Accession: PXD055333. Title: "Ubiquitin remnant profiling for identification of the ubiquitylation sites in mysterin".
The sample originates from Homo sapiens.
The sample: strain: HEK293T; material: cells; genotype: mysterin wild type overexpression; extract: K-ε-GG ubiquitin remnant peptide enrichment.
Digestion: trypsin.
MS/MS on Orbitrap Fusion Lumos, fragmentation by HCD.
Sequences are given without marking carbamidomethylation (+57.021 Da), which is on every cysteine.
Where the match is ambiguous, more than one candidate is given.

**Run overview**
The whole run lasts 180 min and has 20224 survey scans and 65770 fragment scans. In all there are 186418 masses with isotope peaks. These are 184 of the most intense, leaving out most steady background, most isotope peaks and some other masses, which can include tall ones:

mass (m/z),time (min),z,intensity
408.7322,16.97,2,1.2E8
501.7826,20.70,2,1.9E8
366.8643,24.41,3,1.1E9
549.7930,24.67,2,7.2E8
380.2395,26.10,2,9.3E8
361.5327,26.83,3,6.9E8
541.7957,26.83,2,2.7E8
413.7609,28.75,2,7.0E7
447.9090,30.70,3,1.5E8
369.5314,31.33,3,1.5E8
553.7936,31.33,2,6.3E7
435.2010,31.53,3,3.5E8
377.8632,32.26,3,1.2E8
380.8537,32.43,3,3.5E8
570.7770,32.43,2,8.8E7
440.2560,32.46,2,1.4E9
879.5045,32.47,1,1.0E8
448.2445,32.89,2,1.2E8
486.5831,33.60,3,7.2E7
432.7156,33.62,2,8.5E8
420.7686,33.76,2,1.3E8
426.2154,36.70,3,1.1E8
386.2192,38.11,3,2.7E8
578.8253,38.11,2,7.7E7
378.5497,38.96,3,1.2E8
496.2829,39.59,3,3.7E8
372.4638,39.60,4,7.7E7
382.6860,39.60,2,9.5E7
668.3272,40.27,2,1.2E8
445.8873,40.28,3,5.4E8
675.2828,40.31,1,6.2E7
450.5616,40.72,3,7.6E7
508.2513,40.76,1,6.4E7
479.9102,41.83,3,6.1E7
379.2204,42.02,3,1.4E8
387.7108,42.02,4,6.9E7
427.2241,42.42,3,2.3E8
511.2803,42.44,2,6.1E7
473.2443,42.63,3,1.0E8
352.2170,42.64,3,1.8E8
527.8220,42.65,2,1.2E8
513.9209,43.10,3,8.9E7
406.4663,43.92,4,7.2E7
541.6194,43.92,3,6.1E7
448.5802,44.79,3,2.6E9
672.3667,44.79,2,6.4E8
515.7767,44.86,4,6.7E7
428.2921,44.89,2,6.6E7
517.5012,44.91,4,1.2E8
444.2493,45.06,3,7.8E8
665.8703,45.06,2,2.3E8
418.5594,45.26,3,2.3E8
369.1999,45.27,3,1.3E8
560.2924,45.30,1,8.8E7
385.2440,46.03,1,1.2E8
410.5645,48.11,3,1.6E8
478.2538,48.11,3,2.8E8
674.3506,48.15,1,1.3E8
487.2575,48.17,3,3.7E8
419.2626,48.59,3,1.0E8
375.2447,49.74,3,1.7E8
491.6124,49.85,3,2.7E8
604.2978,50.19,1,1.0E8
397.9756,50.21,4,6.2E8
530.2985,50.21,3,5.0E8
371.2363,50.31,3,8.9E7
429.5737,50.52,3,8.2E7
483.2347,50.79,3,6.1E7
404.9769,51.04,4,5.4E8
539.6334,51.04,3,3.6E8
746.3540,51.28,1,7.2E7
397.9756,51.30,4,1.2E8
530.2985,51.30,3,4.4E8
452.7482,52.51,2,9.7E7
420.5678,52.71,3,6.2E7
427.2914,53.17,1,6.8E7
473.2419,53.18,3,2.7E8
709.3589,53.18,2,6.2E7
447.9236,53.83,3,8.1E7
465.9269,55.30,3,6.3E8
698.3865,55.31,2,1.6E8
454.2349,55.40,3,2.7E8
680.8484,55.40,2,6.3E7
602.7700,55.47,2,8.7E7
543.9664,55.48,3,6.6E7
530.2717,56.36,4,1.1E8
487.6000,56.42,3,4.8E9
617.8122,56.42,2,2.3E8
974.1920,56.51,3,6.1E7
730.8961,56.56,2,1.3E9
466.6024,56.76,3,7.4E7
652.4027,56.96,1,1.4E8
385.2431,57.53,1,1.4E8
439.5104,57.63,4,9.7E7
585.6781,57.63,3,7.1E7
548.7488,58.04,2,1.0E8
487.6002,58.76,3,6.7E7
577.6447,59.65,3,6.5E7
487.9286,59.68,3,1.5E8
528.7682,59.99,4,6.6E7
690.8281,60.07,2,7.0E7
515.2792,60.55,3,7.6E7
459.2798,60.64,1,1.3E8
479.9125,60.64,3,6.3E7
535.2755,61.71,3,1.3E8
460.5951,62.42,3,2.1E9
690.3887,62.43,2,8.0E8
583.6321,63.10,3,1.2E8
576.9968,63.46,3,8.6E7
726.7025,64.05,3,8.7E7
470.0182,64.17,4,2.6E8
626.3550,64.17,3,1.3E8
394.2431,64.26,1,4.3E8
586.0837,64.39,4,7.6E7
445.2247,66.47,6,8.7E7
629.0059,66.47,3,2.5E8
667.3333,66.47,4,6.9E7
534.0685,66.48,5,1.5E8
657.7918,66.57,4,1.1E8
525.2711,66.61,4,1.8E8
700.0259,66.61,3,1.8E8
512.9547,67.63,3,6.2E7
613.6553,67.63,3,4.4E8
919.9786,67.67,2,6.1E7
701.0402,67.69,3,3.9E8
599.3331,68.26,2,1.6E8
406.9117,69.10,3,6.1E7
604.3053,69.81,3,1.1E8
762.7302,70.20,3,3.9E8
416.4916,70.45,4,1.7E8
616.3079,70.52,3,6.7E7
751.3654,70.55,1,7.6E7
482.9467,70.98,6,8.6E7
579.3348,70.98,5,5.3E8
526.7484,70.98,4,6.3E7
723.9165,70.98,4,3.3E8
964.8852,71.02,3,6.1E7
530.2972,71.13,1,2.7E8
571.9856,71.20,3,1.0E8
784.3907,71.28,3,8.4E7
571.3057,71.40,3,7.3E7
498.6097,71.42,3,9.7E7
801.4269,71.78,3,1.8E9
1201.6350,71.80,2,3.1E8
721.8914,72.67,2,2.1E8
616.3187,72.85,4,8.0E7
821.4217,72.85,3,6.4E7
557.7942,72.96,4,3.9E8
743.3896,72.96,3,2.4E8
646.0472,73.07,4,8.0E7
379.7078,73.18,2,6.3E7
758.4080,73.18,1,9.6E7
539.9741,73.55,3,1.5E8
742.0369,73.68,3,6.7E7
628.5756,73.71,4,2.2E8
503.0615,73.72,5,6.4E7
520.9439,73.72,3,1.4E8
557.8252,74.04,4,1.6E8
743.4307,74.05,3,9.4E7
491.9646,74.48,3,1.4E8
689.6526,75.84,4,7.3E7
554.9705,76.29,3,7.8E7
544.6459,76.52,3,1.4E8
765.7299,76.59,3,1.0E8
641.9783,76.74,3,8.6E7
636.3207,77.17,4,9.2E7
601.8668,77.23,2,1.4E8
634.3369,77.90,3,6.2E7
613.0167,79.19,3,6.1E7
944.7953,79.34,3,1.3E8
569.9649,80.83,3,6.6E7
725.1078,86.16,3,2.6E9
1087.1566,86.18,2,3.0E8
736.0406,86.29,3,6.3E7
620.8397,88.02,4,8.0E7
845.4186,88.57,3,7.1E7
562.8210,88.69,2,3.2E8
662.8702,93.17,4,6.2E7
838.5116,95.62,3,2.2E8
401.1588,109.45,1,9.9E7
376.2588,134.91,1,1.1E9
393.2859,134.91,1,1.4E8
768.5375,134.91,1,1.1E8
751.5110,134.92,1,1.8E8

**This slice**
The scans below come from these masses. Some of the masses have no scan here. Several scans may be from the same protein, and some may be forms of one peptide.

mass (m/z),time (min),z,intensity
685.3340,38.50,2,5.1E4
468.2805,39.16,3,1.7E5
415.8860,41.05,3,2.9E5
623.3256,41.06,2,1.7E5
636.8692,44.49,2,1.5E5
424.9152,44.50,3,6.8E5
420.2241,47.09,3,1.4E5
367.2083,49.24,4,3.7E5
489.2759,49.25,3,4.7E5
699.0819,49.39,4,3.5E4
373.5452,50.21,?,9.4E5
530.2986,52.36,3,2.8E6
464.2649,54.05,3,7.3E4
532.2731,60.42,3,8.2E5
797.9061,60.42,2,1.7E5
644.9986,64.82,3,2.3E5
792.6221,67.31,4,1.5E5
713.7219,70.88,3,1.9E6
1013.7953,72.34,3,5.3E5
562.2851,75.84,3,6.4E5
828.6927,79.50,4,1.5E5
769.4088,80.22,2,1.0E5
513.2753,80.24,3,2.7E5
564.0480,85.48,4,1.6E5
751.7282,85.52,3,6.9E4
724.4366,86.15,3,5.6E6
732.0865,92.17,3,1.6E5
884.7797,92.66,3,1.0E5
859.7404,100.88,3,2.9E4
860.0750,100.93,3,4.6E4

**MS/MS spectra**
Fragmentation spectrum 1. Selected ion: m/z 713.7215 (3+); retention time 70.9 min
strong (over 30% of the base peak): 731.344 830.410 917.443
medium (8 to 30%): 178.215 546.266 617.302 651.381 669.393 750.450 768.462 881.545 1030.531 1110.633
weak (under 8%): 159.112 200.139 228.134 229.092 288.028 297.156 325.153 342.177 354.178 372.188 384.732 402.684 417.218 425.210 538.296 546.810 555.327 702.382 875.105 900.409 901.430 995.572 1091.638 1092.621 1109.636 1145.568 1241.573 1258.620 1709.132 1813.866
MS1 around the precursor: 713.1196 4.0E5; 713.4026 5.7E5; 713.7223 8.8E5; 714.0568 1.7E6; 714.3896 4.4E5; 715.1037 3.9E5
Leading candidate: EK(gg)ALIVLNNLSVNAENQR
Conf.: very strong
Source protein: Armadillo repeat-containing X-linked protein 3 (ARMCX3, Q9UH62)
Labelled peaks: 417.22 (y3 +NQR), 546.27 (y4 +E), 617.30 (y5 +A), 731.34 (y6 +N), 830.41 (y7 +V), 917.44 (y8 +S), 1030.53 (y9 +L), 1258.62 (y11 +NN), 372.19 (b2 +EK(gg)), 669.39 (b5 +ALI), 768.46 (b6 +V), 384.73 (b6++), 881.55 (b7 +L), 995.57 (b8 +N), 1109.64 (b9 +N), 555.33 (b9++), 900.41 (y8-NH3), 1241.57 (y11-NH3), 354.18 (b2-H2O), 425.21 (b3-H2O), 538.30 (b4-H2O), 651.38 (b5-H2O), 750.45 (b6-H2O), 1091.64 (b9-H2O), 1092.62 (b9-NH3), 546.81 (b9-NH3++), 200.14 (internal LN-CO), 228.13 (internal LN), 229.09 (internal NN), 342.18 (internal LNN), 1110.63 (b9 isotope)

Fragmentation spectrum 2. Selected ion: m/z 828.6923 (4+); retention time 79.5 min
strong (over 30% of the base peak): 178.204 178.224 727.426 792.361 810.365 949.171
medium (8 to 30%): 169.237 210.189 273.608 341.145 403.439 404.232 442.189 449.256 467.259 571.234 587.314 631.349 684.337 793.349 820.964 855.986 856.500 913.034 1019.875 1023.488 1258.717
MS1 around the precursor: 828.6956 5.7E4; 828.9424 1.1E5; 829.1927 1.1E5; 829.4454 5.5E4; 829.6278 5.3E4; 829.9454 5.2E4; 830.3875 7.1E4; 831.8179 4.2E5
Leading candidate: AGAGPLPSSESK(gg)YEIASVPVSLQTLKPVTDR
Conf.: weak
Source protein: WD repeat-containing protein WRAP73 (WRAP73, Q9P2S5), if the peptide is right
Labelled peaks: 587.31 (y5), 727.43 (y13++), 855.99 (y16++ +ASV), 949.17 (y25+++), 467.26 (b6), 449.26 (b6-H2O)

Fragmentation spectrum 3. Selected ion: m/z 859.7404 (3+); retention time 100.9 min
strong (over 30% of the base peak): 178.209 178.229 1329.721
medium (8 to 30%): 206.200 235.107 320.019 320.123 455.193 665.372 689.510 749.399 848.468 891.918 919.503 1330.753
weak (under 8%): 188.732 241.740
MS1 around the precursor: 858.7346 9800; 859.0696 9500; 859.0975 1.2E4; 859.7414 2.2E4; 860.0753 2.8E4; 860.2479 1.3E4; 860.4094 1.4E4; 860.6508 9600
Leading candidate: DFGYVCETEFPAK(gg)AVAEFLNR
Conf.: strong
Source protein: Transcription factor AP-2-alpha (TFAP2A, P05549)
Labelled peaks: 749.40 (y6), 848.47 (y7 +V), 919.50 (y8 +A), 665.37 (y11++ +PAK(gg)), 320.12 (b3 +DFG), 235.11 (a2)

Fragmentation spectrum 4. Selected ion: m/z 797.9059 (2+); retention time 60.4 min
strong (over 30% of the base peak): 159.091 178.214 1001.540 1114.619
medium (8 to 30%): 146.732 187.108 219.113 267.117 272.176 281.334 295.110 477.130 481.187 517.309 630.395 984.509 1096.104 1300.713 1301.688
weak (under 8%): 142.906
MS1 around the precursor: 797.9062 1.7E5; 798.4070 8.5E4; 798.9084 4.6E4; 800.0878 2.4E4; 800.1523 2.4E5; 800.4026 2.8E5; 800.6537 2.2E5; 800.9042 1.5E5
Leading candidate: YMWINQELK(gg)QK
Conf.: strong
Could also be: YMWINQELKQK(gg) - very weak
Source protein: Kinesin-like protein KIF7 (KIF7, Q2M1P5)
Labelled peaks, taking the likeliest candidate: 517.31 (y3 +K(gg)QK), 630.40 (y4 +L), 1001.54 (y7 +NQE), 1114.62 (y8 +I), 1300.71 (y9 +W), 295.11 (b2 +YM), 481.19 (b3 +W), 984.51 (y7-NH3), 267.12 (a2), 159.09 (immonium W)

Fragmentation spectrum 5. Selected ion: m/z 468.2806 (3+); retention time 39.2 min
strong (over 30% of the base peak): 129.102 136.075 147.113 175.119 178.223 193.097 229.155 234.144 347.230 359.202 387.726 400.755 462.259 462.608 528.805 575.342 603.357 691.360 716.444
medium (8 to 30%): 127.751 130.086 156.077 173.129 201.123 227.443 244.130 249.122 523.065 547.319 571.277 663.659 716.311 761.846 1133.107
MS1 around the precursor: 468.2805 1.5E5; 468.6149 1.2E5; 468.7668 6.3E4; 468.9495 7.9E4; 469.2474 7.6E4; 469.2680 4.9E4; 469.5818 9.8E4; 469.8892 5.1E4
Leading candidate: KKK(gg)ESILDLSK
Conf.: weak
Could also be: K(gg)KKESILDLSK - very weak; KK(gg)KESILDLSK - very weak
Source protein: U6 snRNA-associated Sm-like protein LSm7 (LSM7, Q9UK45)
Labelled peaks, taking the likeliest candidate: 147.11 (y1 +K), 234.14 (y2 +S), 347.23 (y3 +L), 462.26 (y4 +D), 575.34 (y5 +L), 129.10 (b2++ +KK), 528.81 (b8++), 130.09 (y1-NH3), 462.61 (p-NH3+++)

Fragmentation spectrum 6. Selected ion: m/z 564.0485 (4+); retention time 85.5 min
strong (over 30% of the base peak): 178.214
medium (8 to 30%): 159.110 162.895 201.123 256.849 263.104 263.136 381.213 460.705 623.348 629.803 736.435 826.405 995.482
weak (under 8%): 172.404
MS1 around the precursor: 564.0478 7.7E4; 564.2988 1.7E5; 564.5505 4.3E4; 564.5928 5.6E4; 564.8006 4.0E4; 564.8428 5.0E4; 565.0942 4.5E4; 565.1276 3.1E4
Leading candidate: FDLQVEHPYQFLLK(gg)YAK
Conf.: strong
Source protein: Cyclin-K (CCNK, O75909)
Labelled peaks: 381.21 (y3 +YAK), 623.35 (y4 +K(gg)), 736.44 (y5 +L), 263.10 (b2 +FD), 201.12 (y2-NH3)

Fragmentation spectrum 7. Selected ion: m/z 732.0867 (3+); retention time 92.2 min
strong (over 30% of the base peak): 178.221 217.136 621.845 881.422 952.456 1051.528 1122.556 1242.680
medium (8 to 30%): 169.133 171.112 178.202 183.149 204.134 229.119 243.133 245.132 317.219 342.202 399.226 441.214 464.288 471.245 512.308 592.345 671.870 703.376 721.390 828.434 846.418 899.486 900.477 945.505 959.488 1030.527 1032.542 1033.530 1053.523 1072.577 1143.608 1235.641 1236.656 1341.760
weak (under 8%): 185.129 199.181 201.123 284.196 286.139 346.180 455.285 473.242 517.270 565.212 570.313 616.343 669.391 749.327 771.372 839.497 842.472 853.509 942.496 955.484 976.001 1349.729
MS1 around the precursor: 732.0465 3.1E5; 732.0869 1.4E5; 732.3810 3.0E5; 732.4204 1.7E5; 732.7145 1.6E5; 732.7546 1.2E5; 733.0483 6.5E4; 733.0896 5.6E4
Leading candidate: LGLDILEVVPISK(gg)SEALQR
Conf.: very strong
Source protein: Probable ATP-dependent RNA helicase DHX40 (DHX40, Q8IX18)
Labelled peaks: 616.34 (y5), 703.38 (y6 +S), 945.51 (y7 +K(gg)), 1032.54 (y8 +S), 1242.68 (y10 +PI), 621.85 (y10++), 1341.76 (y11 +V), 171.11 (b2 +LG), 284.20 (b3 +L), 399.23 (b4 +D), 512.31 (b5 +I), 853.51 (b8 +LEV), 286.14 (internal GLD), 342.20 (internal LDI), 455.29 (internal LDIL), 471.25 (internal DILE)

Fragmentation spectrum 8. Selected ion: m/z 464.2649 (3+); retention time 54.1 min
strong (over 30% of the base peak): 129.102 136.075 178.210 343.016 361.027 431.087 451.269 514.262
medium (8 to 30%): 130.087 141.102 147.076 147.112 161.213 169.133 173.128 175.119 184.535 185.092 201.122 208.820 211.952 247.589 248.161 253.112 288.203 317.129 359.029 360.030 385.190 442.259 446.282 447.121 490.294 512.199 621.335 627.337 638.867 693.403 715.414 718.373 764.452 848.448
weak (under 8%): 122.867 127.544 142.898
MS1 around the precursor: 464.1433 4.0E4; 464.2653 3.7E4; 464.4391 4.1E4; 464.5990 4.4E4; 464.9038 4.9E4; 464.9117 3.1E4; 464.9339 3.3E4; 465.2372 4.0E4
Leading candidate: IREDIAK(gg)YLR
Conf.: very strong
Source protein: Pre-mRNA-splicing factor SLU7 (SLU7, O95391)
Labelled peaks: 175.12 (y1 +R), 288.20 (y2 +L), 451.27 (y3 +Y), 693.40 (y4 +K(gg)), 514.26 (b4), 136.08 (immonium Y)

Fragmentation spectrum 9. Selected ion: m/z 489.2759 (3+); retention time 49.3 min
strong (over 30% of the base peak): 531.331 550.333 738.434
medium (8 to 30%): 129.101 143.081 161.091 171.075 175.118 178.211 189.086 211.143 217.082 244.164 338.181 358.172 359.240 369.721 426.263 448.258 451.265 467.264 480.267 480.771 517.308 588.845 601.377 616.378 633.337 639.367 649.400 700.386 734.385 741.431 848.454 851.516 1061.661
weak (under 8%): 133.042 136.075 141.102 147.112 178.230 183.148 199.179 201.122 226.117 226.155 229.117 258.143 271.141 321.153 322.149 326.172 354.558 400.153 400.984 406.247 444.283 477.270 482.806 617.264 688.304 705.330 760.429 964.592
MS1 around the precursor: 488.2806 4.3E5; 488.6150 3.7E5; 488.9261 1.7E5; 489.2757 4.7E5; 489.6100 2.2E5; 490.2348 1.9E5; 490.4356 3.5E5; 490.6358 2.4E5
Leading candidate: STTDPLIHK(gg)IAR
Conf.: very strong
Source protein: G protein-coupled receptor associated sorting protein 3 (GPRASP3, Q6PI77)
Labelled peaks: 175.12 (y1 +R), 359.24 (y3 +IA), 601.38 (y4 +K(gg)), 738.43 (y5 +H), 369.72 (y5++), 851.52 (y6 +I), 426.26 (y6++), 964.59 (y7 +L), 482.81 (y7++), 1061.66 (y8 +P), 531.33 (y8++), 588.85 (y9++ +D), 639.37 (y10++ +T), 189.09 (b2 +ST), 171.08 (b2-H2O), 161.09 (a2), 326.17 (internal DPL)

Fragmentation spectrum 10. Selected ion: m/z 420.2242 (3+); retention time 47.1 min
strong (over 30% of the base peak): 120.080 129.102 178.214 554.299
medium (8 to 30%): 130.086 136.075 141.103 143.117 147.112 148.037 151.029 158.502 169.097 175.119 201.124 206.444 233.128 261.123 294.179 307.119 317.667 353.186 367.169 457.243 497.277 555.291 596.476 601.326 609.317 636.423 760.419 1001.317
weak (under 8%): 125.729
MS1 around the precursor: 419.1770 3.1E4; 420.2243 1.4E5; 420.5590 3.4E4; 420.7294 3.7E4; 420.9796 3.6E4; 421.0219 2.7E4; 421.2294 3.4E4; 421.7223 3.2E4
Leading candidate: unidentified

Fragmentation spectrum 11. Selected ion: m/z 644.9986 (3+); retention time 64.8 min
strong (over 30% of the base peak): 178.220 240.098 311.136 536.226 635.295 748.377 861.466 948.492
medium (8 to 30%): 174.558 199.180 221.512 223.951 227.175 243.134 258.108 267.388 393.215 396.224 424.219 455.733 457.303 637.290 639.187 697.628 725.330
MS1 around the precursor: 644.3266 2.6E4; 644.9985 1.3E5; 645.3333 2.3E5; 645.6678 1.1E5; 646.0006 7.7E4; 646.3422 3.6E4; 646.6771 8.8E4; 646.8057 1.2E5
Leading candidate: EQALEATK(gg)SLLVCNSR
Conf.: strong
Source protein: Rhotekin (RTKN, Q9BST9)
Labelled peaks: 536.23 (y4), 635.30 (y5 +V), 748.38 (y6 +L), 861.47 (y7 +L), 948.49 (y8 +S), 258.11 (b2 +EQ), 240.10 (b2-H2O), 311.14 (b3-H2O), 424.22 (b4-H2O), 199.18 (internal LL-CO), 227.18 (internal LL), 243.13 (internal LE)

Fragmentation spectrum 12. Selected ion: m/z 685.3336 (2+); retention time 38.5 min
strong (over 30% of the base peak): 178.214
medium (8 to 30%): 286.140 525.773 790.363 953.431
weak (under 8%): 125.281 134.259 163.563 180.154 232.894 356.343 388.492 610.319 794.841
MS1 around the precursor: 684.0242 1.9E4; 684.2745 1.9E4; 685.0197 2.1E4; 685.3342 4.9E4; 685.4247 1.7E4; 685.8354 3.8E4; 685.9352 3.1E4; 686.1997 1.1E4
Leading candidate: TTTIYEEDK(gg)R
Conf.: weak
Source protein: Kinesin-like protein KIF23 (KIF23, Q02241), if the peptide is right
Labelled peaks: 790.36 (y5), 953.43 (y6 +Y), 286.14 (b3-H2O)

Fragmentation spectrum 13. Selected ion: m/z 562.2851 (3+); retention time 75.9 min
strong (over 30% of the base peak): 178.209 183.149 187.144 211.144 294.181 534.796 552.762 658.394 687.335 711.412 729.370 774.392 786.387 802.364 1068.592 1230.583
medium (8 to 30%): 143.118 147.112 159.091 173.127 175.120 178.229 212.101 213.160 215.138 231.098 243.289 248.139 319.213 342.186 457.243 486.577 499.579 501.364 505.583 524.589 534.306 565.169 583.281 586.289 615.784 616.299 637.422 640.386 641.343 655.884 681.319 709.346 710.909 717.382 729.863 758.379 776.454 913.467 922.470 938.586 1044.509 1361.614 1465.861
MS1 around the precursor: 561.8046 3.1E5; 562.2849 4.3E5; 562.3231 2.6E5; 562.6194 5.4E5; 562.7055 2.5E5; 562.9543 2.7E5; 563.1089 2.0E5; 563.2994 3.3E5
Leading candidate: IPLMWK(gg)DTEYFK
Conf.: very strong
Source protein: Rhotekin (RTKN, Q9BST9)
Labelled peaks: 147.11 (y1 +K), 294.18 (y2 +F), 457.24 (y3 +Y), 586.29 (y4 +E), 687.34 (y5 +T), 802.36 (y6 +D), 1044.51 (y7 +K(gg)), 1230.58 (y8 +W), 615.78 (y8++), 1361.61 (y9 +M), 681.32 (y9++), 786.39 (y11++ +PL), 524.59 (y11+++), 211.14 (b2 +IP), 641.34 (b5 +LMW), 183.15 (a2), 342.19 (internal PLM), 159.09 (immonium W)

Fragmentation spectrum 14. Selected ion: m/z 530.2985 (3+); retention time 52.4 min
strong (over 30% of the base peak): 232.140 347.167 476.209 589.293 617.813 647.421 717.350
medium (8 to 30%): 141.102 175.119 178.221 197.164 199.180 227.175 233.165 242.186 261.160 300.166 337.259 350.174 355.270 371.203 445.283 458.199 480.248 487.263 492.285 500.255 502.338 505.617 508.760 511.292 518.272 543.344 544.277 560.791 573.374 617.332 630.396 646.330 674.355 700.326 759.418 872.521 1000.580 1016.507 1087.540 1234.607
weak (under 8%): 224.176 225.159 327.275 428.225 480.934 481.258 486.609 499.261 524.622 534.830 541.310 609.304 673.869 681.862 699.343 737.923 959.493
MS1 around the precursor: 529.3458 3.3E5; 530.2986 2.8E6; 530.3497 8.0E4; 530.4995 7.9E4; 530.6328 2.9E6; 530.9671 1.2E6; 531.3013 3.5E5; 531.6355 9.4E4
Leading candidate: not identified

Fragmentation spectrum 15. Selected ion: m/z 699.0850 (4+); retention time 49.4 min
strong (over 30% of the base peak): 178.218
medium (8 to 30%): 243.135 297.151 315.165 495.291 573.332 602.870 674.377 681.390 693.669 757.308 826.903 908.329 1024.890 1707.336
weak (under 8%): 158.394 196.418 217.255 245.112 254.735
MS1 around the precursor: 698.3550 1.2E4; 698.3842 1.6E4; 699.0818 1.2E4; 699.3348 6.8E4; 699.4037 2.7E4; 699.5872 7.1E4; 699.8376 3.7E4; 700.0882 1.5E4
Leading candidate: unidentified

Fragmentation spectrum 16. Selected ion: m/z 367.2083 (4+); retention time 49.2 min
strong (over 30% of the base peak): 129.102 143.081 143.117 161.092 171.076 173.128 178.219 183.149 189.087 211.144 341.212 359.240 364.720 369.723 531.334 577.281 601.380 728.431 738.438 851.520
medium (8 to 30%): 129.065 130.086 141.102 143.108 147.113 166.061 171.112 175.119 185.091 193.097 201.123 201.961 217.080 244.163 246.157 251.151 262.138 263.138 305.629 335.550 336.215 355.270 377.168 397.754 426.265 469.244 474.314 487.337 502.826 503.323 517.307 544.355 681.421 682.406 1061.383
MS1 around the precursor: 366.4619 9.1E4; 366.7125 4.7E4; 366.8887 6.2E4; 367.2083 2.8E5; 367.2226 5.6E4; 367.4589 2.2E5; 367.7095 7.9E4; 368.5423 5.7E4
Same neutral mass as scan 9, in a different charge state and at about the same time. Recurring here: that scan's y1, y3, y4, y5, y5++, y6, y6++ and y8++.
Leading candidate: STTDPLIHK(gg)IAR
Conf.: very strong
Source protein: G protein-coupled receptor associated sorting protein 3 (GPRASP3, Q6PI77)
Labelled peaks: 175.12 (y1 +R), 246.16 (y2 +A), 359.24 (y3 +I), 601.38 (y4 +K(gg)), 738.44 (y5 +H), 369.72 (y5++), 851.52 (y6 +I), 426.27 (y6++), 531.33 (y8++ +PL), 189.09 (b2 +ST), 171.08 (b2-H2O), 161.09 (a2), 262.14 (a3)

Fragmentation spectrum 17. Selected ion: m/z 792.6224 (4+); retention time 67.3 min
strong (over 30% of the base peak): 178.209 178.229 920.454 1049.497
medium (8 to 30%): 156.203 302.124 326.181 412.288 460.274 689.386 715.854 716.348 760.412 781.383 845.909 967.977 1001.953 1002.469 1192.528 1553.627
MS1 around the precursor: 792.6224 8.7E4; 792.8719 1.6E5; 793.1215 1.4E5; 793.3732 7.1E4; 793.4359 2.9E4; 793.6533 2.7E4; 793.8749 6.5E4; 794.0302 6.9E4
Leading candidate: KAVIK(gg)NADMSEEMQQDSVECATQALEK
Conf.: moderate
Could also be: K(gg)AVIKNADMSEEMQQDSVECATQALEK - very weak
Source protein: Dynein light chain 1, cytoplasmic (DYNLL1, P63167)
Labelled peaks, taking the likeliest candidate: 460.27 (y4), 689.39 (y6 +TQ), 760.41 (y7 +A), 920.45 (y8 +C), 1049.50 (y9 +E), 412.29 (b4), 715.85 (b12++), 781.38 (b13++ +M), 1001.95 (b17-NH3++)

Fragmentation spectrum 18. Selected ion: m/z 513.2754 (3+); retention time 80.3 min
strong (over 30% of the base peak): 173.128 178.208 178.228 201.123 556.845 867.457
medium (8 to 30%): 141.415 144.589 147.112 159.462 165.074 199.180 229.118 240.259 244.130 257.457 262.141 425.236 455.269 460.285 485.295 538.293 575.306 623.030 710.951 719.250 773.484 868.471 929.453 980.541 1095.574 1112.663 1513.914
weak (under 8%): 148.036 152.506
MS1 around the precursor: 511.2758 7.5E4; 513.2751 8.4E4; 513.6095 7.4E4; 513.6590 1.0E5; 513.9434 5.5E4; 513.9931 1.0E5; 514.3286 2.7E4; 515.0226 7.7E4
Leading candidate: ESILDLSK(gg)YIDK
Conf.: very strong
Source protein: U6 snRNA-associated Sm-like protein LSm7 (LSM7, Q9UK45)
Labelled peaks: 147.11 (y1 +K), 262.14 (y2 +D), 538.29 (y4 +YI), 867.46 (y6 +SK(gg)), 980.54 (y7 +L), 1095.57 (y8 +D), 244.13 (y2-H2O), 425.24 (b4-H2O)

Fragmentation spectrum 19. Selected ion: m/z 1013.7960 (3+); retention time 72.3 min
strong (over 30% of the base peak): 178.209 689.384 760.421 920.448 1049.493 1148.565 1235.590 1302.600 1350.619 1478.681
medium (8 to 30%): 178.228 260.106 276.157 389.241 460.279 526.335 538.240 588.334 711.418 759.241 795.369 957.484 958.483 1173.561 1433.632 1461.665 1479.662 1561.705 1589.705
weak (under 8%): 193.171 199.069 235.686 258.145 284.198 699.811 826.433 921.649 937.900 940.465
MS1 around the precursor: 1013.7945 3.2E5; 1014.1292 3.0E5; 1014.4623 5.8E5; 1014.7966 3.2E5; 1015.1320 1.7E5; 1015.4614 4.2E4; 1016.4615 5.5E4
Leading candidate: AVIK(gg)NADMSEEMQQDSVECATQALEK
Conf.: very strong
Source protein: Dynein light chain 1, cytoplasmic (DYNLL1, P63167)
Labelled peaks: 276.16 (y2 +EK), 389.24 (y3 +L), 460.28 (y4 +A), 588.33 (y5 +Q), 689.38 (y6 +T), 760.42 (y7 +A), 920.45 (y8 +C), 1049.49 (y9 +E), 1148.57 (y10 +V), 1235.59 (y11 +S), 1350.62 (y12 +D), 1478.68 (y13 +Q), 284.20 (b3 +AVI), 526.34 (b4 +K(gg)), 711.42 (b6 +NA), 826.43 (b7 +D), 957.48 (b8 +M), 1173.56 (b10 +SE), 1302.60 (b11 +E), 1433.63 (b12 +M), 1561.71 (b13 +Q), 258.15 (y2-H2O), 1461.67 (y13-NH3), 1589.71 (y14-NH3), 795.37 (y14-NH3++), 940.47 (b8-NH3), 937.90 (b16-NH3++), 260.11 (internal MQ), 958.48 (b8 isotope)

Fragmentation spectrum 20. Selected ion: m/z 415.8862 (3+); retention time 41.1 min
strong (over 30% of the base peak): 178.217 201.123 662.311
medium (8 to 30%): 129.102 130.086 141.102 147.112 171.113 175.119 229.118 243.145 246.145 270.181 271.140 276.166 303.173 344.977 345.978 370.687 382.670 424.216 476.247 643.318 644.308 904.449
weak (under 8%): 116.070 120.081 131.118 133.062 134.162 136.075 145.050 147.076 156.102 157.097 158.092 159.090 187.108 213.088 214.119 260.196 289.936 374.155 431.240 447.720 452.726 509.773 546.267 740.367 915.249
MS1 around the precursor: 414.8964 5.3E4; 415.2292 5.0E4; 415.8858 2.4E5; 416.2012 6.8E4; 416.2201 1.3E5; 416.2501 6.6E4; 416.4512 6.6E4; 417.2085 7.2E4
Leading candidate: DIIK(gg)GEAETR
Conf.: very strong
Source protein: Insulin receptor (INSR, P06213)
Labelled peaks: 175.12 (y1 +R), 276.17 (y2 +T), 476.25 (y4 +AE), 662.31 (y6 +GE), 904.45 (y7 +K(gg)), 452.73 (y7++), 229.12 (b2 +DI), 158.09 (y1-NH3), 201.12 (a2)

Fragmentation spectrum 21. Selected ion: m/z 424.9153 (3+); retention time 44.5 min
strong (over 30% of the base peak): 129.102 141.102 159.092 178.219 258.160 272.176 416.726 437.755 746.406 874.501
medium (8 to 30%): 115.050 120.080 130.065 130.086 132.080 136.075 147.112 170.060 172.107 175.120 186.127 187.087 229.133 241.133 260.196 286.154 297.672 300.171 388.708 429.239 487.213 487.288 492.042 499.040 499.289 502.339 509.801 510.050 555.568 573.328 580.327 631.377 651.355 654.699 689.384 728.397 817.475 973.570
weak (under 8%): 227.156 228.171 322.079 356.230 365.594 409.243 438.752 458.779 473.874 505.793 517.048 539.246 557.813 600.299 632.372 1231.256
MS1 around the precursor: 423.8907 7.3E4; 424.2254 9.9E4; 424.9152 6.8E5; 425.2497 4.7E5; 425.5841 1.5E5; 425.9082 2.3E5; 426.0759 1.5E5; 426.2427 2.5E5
Leading candidate: LWVKDEK(gg)LK
Conf.: very strong
Source protein: Kinesin-like protein KIF23 (KIF23, Q02241)
Labelled peaks: 147.11 (y1 +K), 260.20 (y2 +L), 502.34 (y3 +K(gg)), 631.38 (y4 +E), 746.41 (y5 +D), 874.50 (y6 +K), 437.76 (y6++), 973.57 (y7 +V), 487.29 (y7++), 580.33 (y8++ +W), 300.17 (b2 +LW), 129.10 (y1-H2O), 130.09 (y1-NH3), 728.40 (y5-H2O), 429.24 (y6-NH3++), 272.18 (a2), 487.21 (internal DEK(gg)), 600.30 (internal DEK(gg)L), 159.09 (immonium W)

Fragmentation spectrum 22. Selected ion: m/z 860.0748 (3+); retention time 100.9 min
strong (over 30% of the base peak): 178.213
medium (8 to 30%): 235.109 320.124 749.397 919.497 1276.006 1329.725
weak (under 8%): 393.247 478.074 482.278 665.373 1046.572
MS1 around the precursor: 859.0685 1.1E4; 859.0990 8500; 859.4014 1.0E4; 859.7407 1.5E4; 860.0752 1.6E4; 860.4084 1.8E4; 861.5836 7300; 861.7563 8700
Leading candidate: DFGYVCETEFPAK(gg)AVAEFLNR isolated at M+1
Conf.: weak
Source protein: Transcription factor AP-2-alpha (TFAP2A, P05549), if the peptide is right
Labelled peaks: 749.40 (y6), 919.50 (y8 +AV), 1329.73 (y11 +PAK(gg)), 665.37 (y11++), 320.12 (b3 +DFG), 235.11 (a2)

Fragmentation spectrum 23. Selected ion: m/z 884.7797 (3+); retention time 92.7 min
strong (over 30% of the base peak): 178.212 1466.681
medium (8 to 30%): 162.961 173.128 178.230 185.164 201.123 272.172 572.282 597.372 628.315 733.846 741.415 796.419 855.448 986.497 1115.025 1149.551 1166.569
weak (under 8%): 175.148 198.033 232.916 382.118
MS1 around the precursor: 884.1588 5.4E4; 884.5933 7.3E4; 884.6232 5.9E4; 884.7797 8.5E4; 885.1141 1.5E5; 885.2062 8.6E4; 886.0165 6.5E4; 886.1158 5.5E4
Leading candidate: EAEFLQK(gg)LLPGYYMNLNQNPR
Conf.: strong
Source protein: Phosphatidylinositol 4-phosphate 5-kinase type-1 gamma (PIP5K1C, O60331) (or a close relative)
Labelled peaks: 272.17 (y2 +PR), 628.32 (y5 +NQN), 741.42 (y6 +L), 855.45 (y7 +N), 986.50 (y8 +M), 1149.55 (y9 +Y), 1466.68 (y12 +PGY), 733.85 (y12++), 572.28 (b5-H2O), 597.37 (internal LQK(gg)L)

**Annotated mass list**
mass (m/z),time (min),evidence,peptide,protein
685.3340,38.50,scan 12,TTTIYEEDK(gg)R (uncertain),"KIF23, if the peptide is right"
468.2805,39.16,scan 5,KKK(gg)ESILDLSK (site uncertain),LSM7
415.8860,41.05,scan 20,DIIK(gg)GEAETR,INSR
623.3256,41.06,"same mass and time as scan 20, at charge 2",DIIK(gg)GEAETR,INSR
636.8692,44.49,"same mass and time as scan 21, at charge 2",LWVKDEK(gg)LK,KIF23
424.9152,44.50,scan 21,LWVKDEK(gg)LK,KIF23
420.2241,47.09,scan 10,no label,-
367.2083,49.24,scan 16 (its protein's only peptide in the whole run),STTDPLIHK(gg)IAR,GPRASP3 (rests on one peptide)
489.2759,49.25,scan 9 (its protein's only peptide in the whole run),STTDPLIHK(gg)IAR,GPRASP3 (rests on one peptide)
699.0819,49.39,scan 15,no label,-
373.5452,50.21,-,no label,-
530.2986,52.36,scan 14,no label,-
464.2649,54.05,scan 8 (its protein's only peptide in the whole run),IREDIAK(gg)YLR,SLU7 (rests on one peptide)
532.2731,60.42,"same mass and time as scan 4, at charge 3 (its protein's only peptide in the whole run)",YMWINQELK(gg)QK (site uncertain),KIF7 (rests on one peptide)
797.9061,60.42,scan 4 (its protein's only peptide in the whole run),YMWINQELK(gg)QK (site uncertain),KIF7 (rests on one peptide)
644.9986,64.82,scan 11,EQALEATK(gg)SLLVCNSR,RTKN
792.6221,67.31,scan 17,KAVIK(gg)NADMSEEMQQDSVECATQALEK (site uncertain),DYNLL1
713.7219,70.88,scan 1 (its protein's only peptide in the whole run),EK(gg)ALIVLNNLSVNAENQR,ARMCX3 (rests on one peptide)
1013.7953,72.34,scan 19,AVIK(gg)NADMSEEMQQDSVECATQALEK,DYNLL1
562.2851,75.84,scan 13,IPLMWK(gg)DTEYFK,RTKN
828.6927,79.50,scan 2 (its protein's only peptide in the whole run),AGAGPLPSSESK(gg)YEIASVPVSLQTLKPVTDR (uncertain),"WRAP73, if the peptide is right (rests on one peptide)"
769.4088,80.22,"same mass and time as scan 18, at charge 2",ESILDLSK(gg)YIDK,LSM7
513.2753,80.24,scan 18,ESILDLSK(gg)YIDK,LSM7
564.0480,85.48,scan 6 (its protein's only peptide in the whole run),FDLQVEHPYQFLLK(gg)YAK,CCNK (rests on one peptide)
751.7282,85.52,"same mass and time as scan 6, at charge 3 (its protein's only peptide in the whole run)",FDLQVEHPYQFLLK(gg)YAK,CCNK (rests on one peptide)
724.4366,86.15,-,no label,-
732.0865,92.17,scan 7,LGLDILEVVPISK(gg)SEALQR,DHX40
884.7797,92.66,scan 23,EAEFLQK(gg)LLPGYYMNLNQNPR,PIP5K1C (or a close relative)
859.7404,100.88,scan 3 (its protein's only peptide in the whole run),DFGYVCETEFPAK(gg)AVAEFLNR,TFAP2A (rests on one peptide)
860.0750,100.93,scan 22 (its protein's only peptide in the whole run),DFGYVCETEFPAK(gg)AVAEFLNR isolated at M+1 (uncertain),"TFAP2A, if the peptide is right (rests on one peptide)"

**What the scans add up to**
- Scans 5 and 18: 2 peptides of U6 snRNA-associated Sm-like protein LSm7 (LSM7, Q9UK45). These scans cover residues 7-21 of its 103 residues.
- Scans 11 and 13: 2 peptides of Rhotekin (RTKN, Q9BST9). These scans cover residues 66-81 and 128-139 of its 563 residues.
- Scans 17 and 19: 2 peptides of Dynein light chain 1, cytoplasmic (DYNLL1, P63167). These scans cover residues 5-31 of its 89 residues.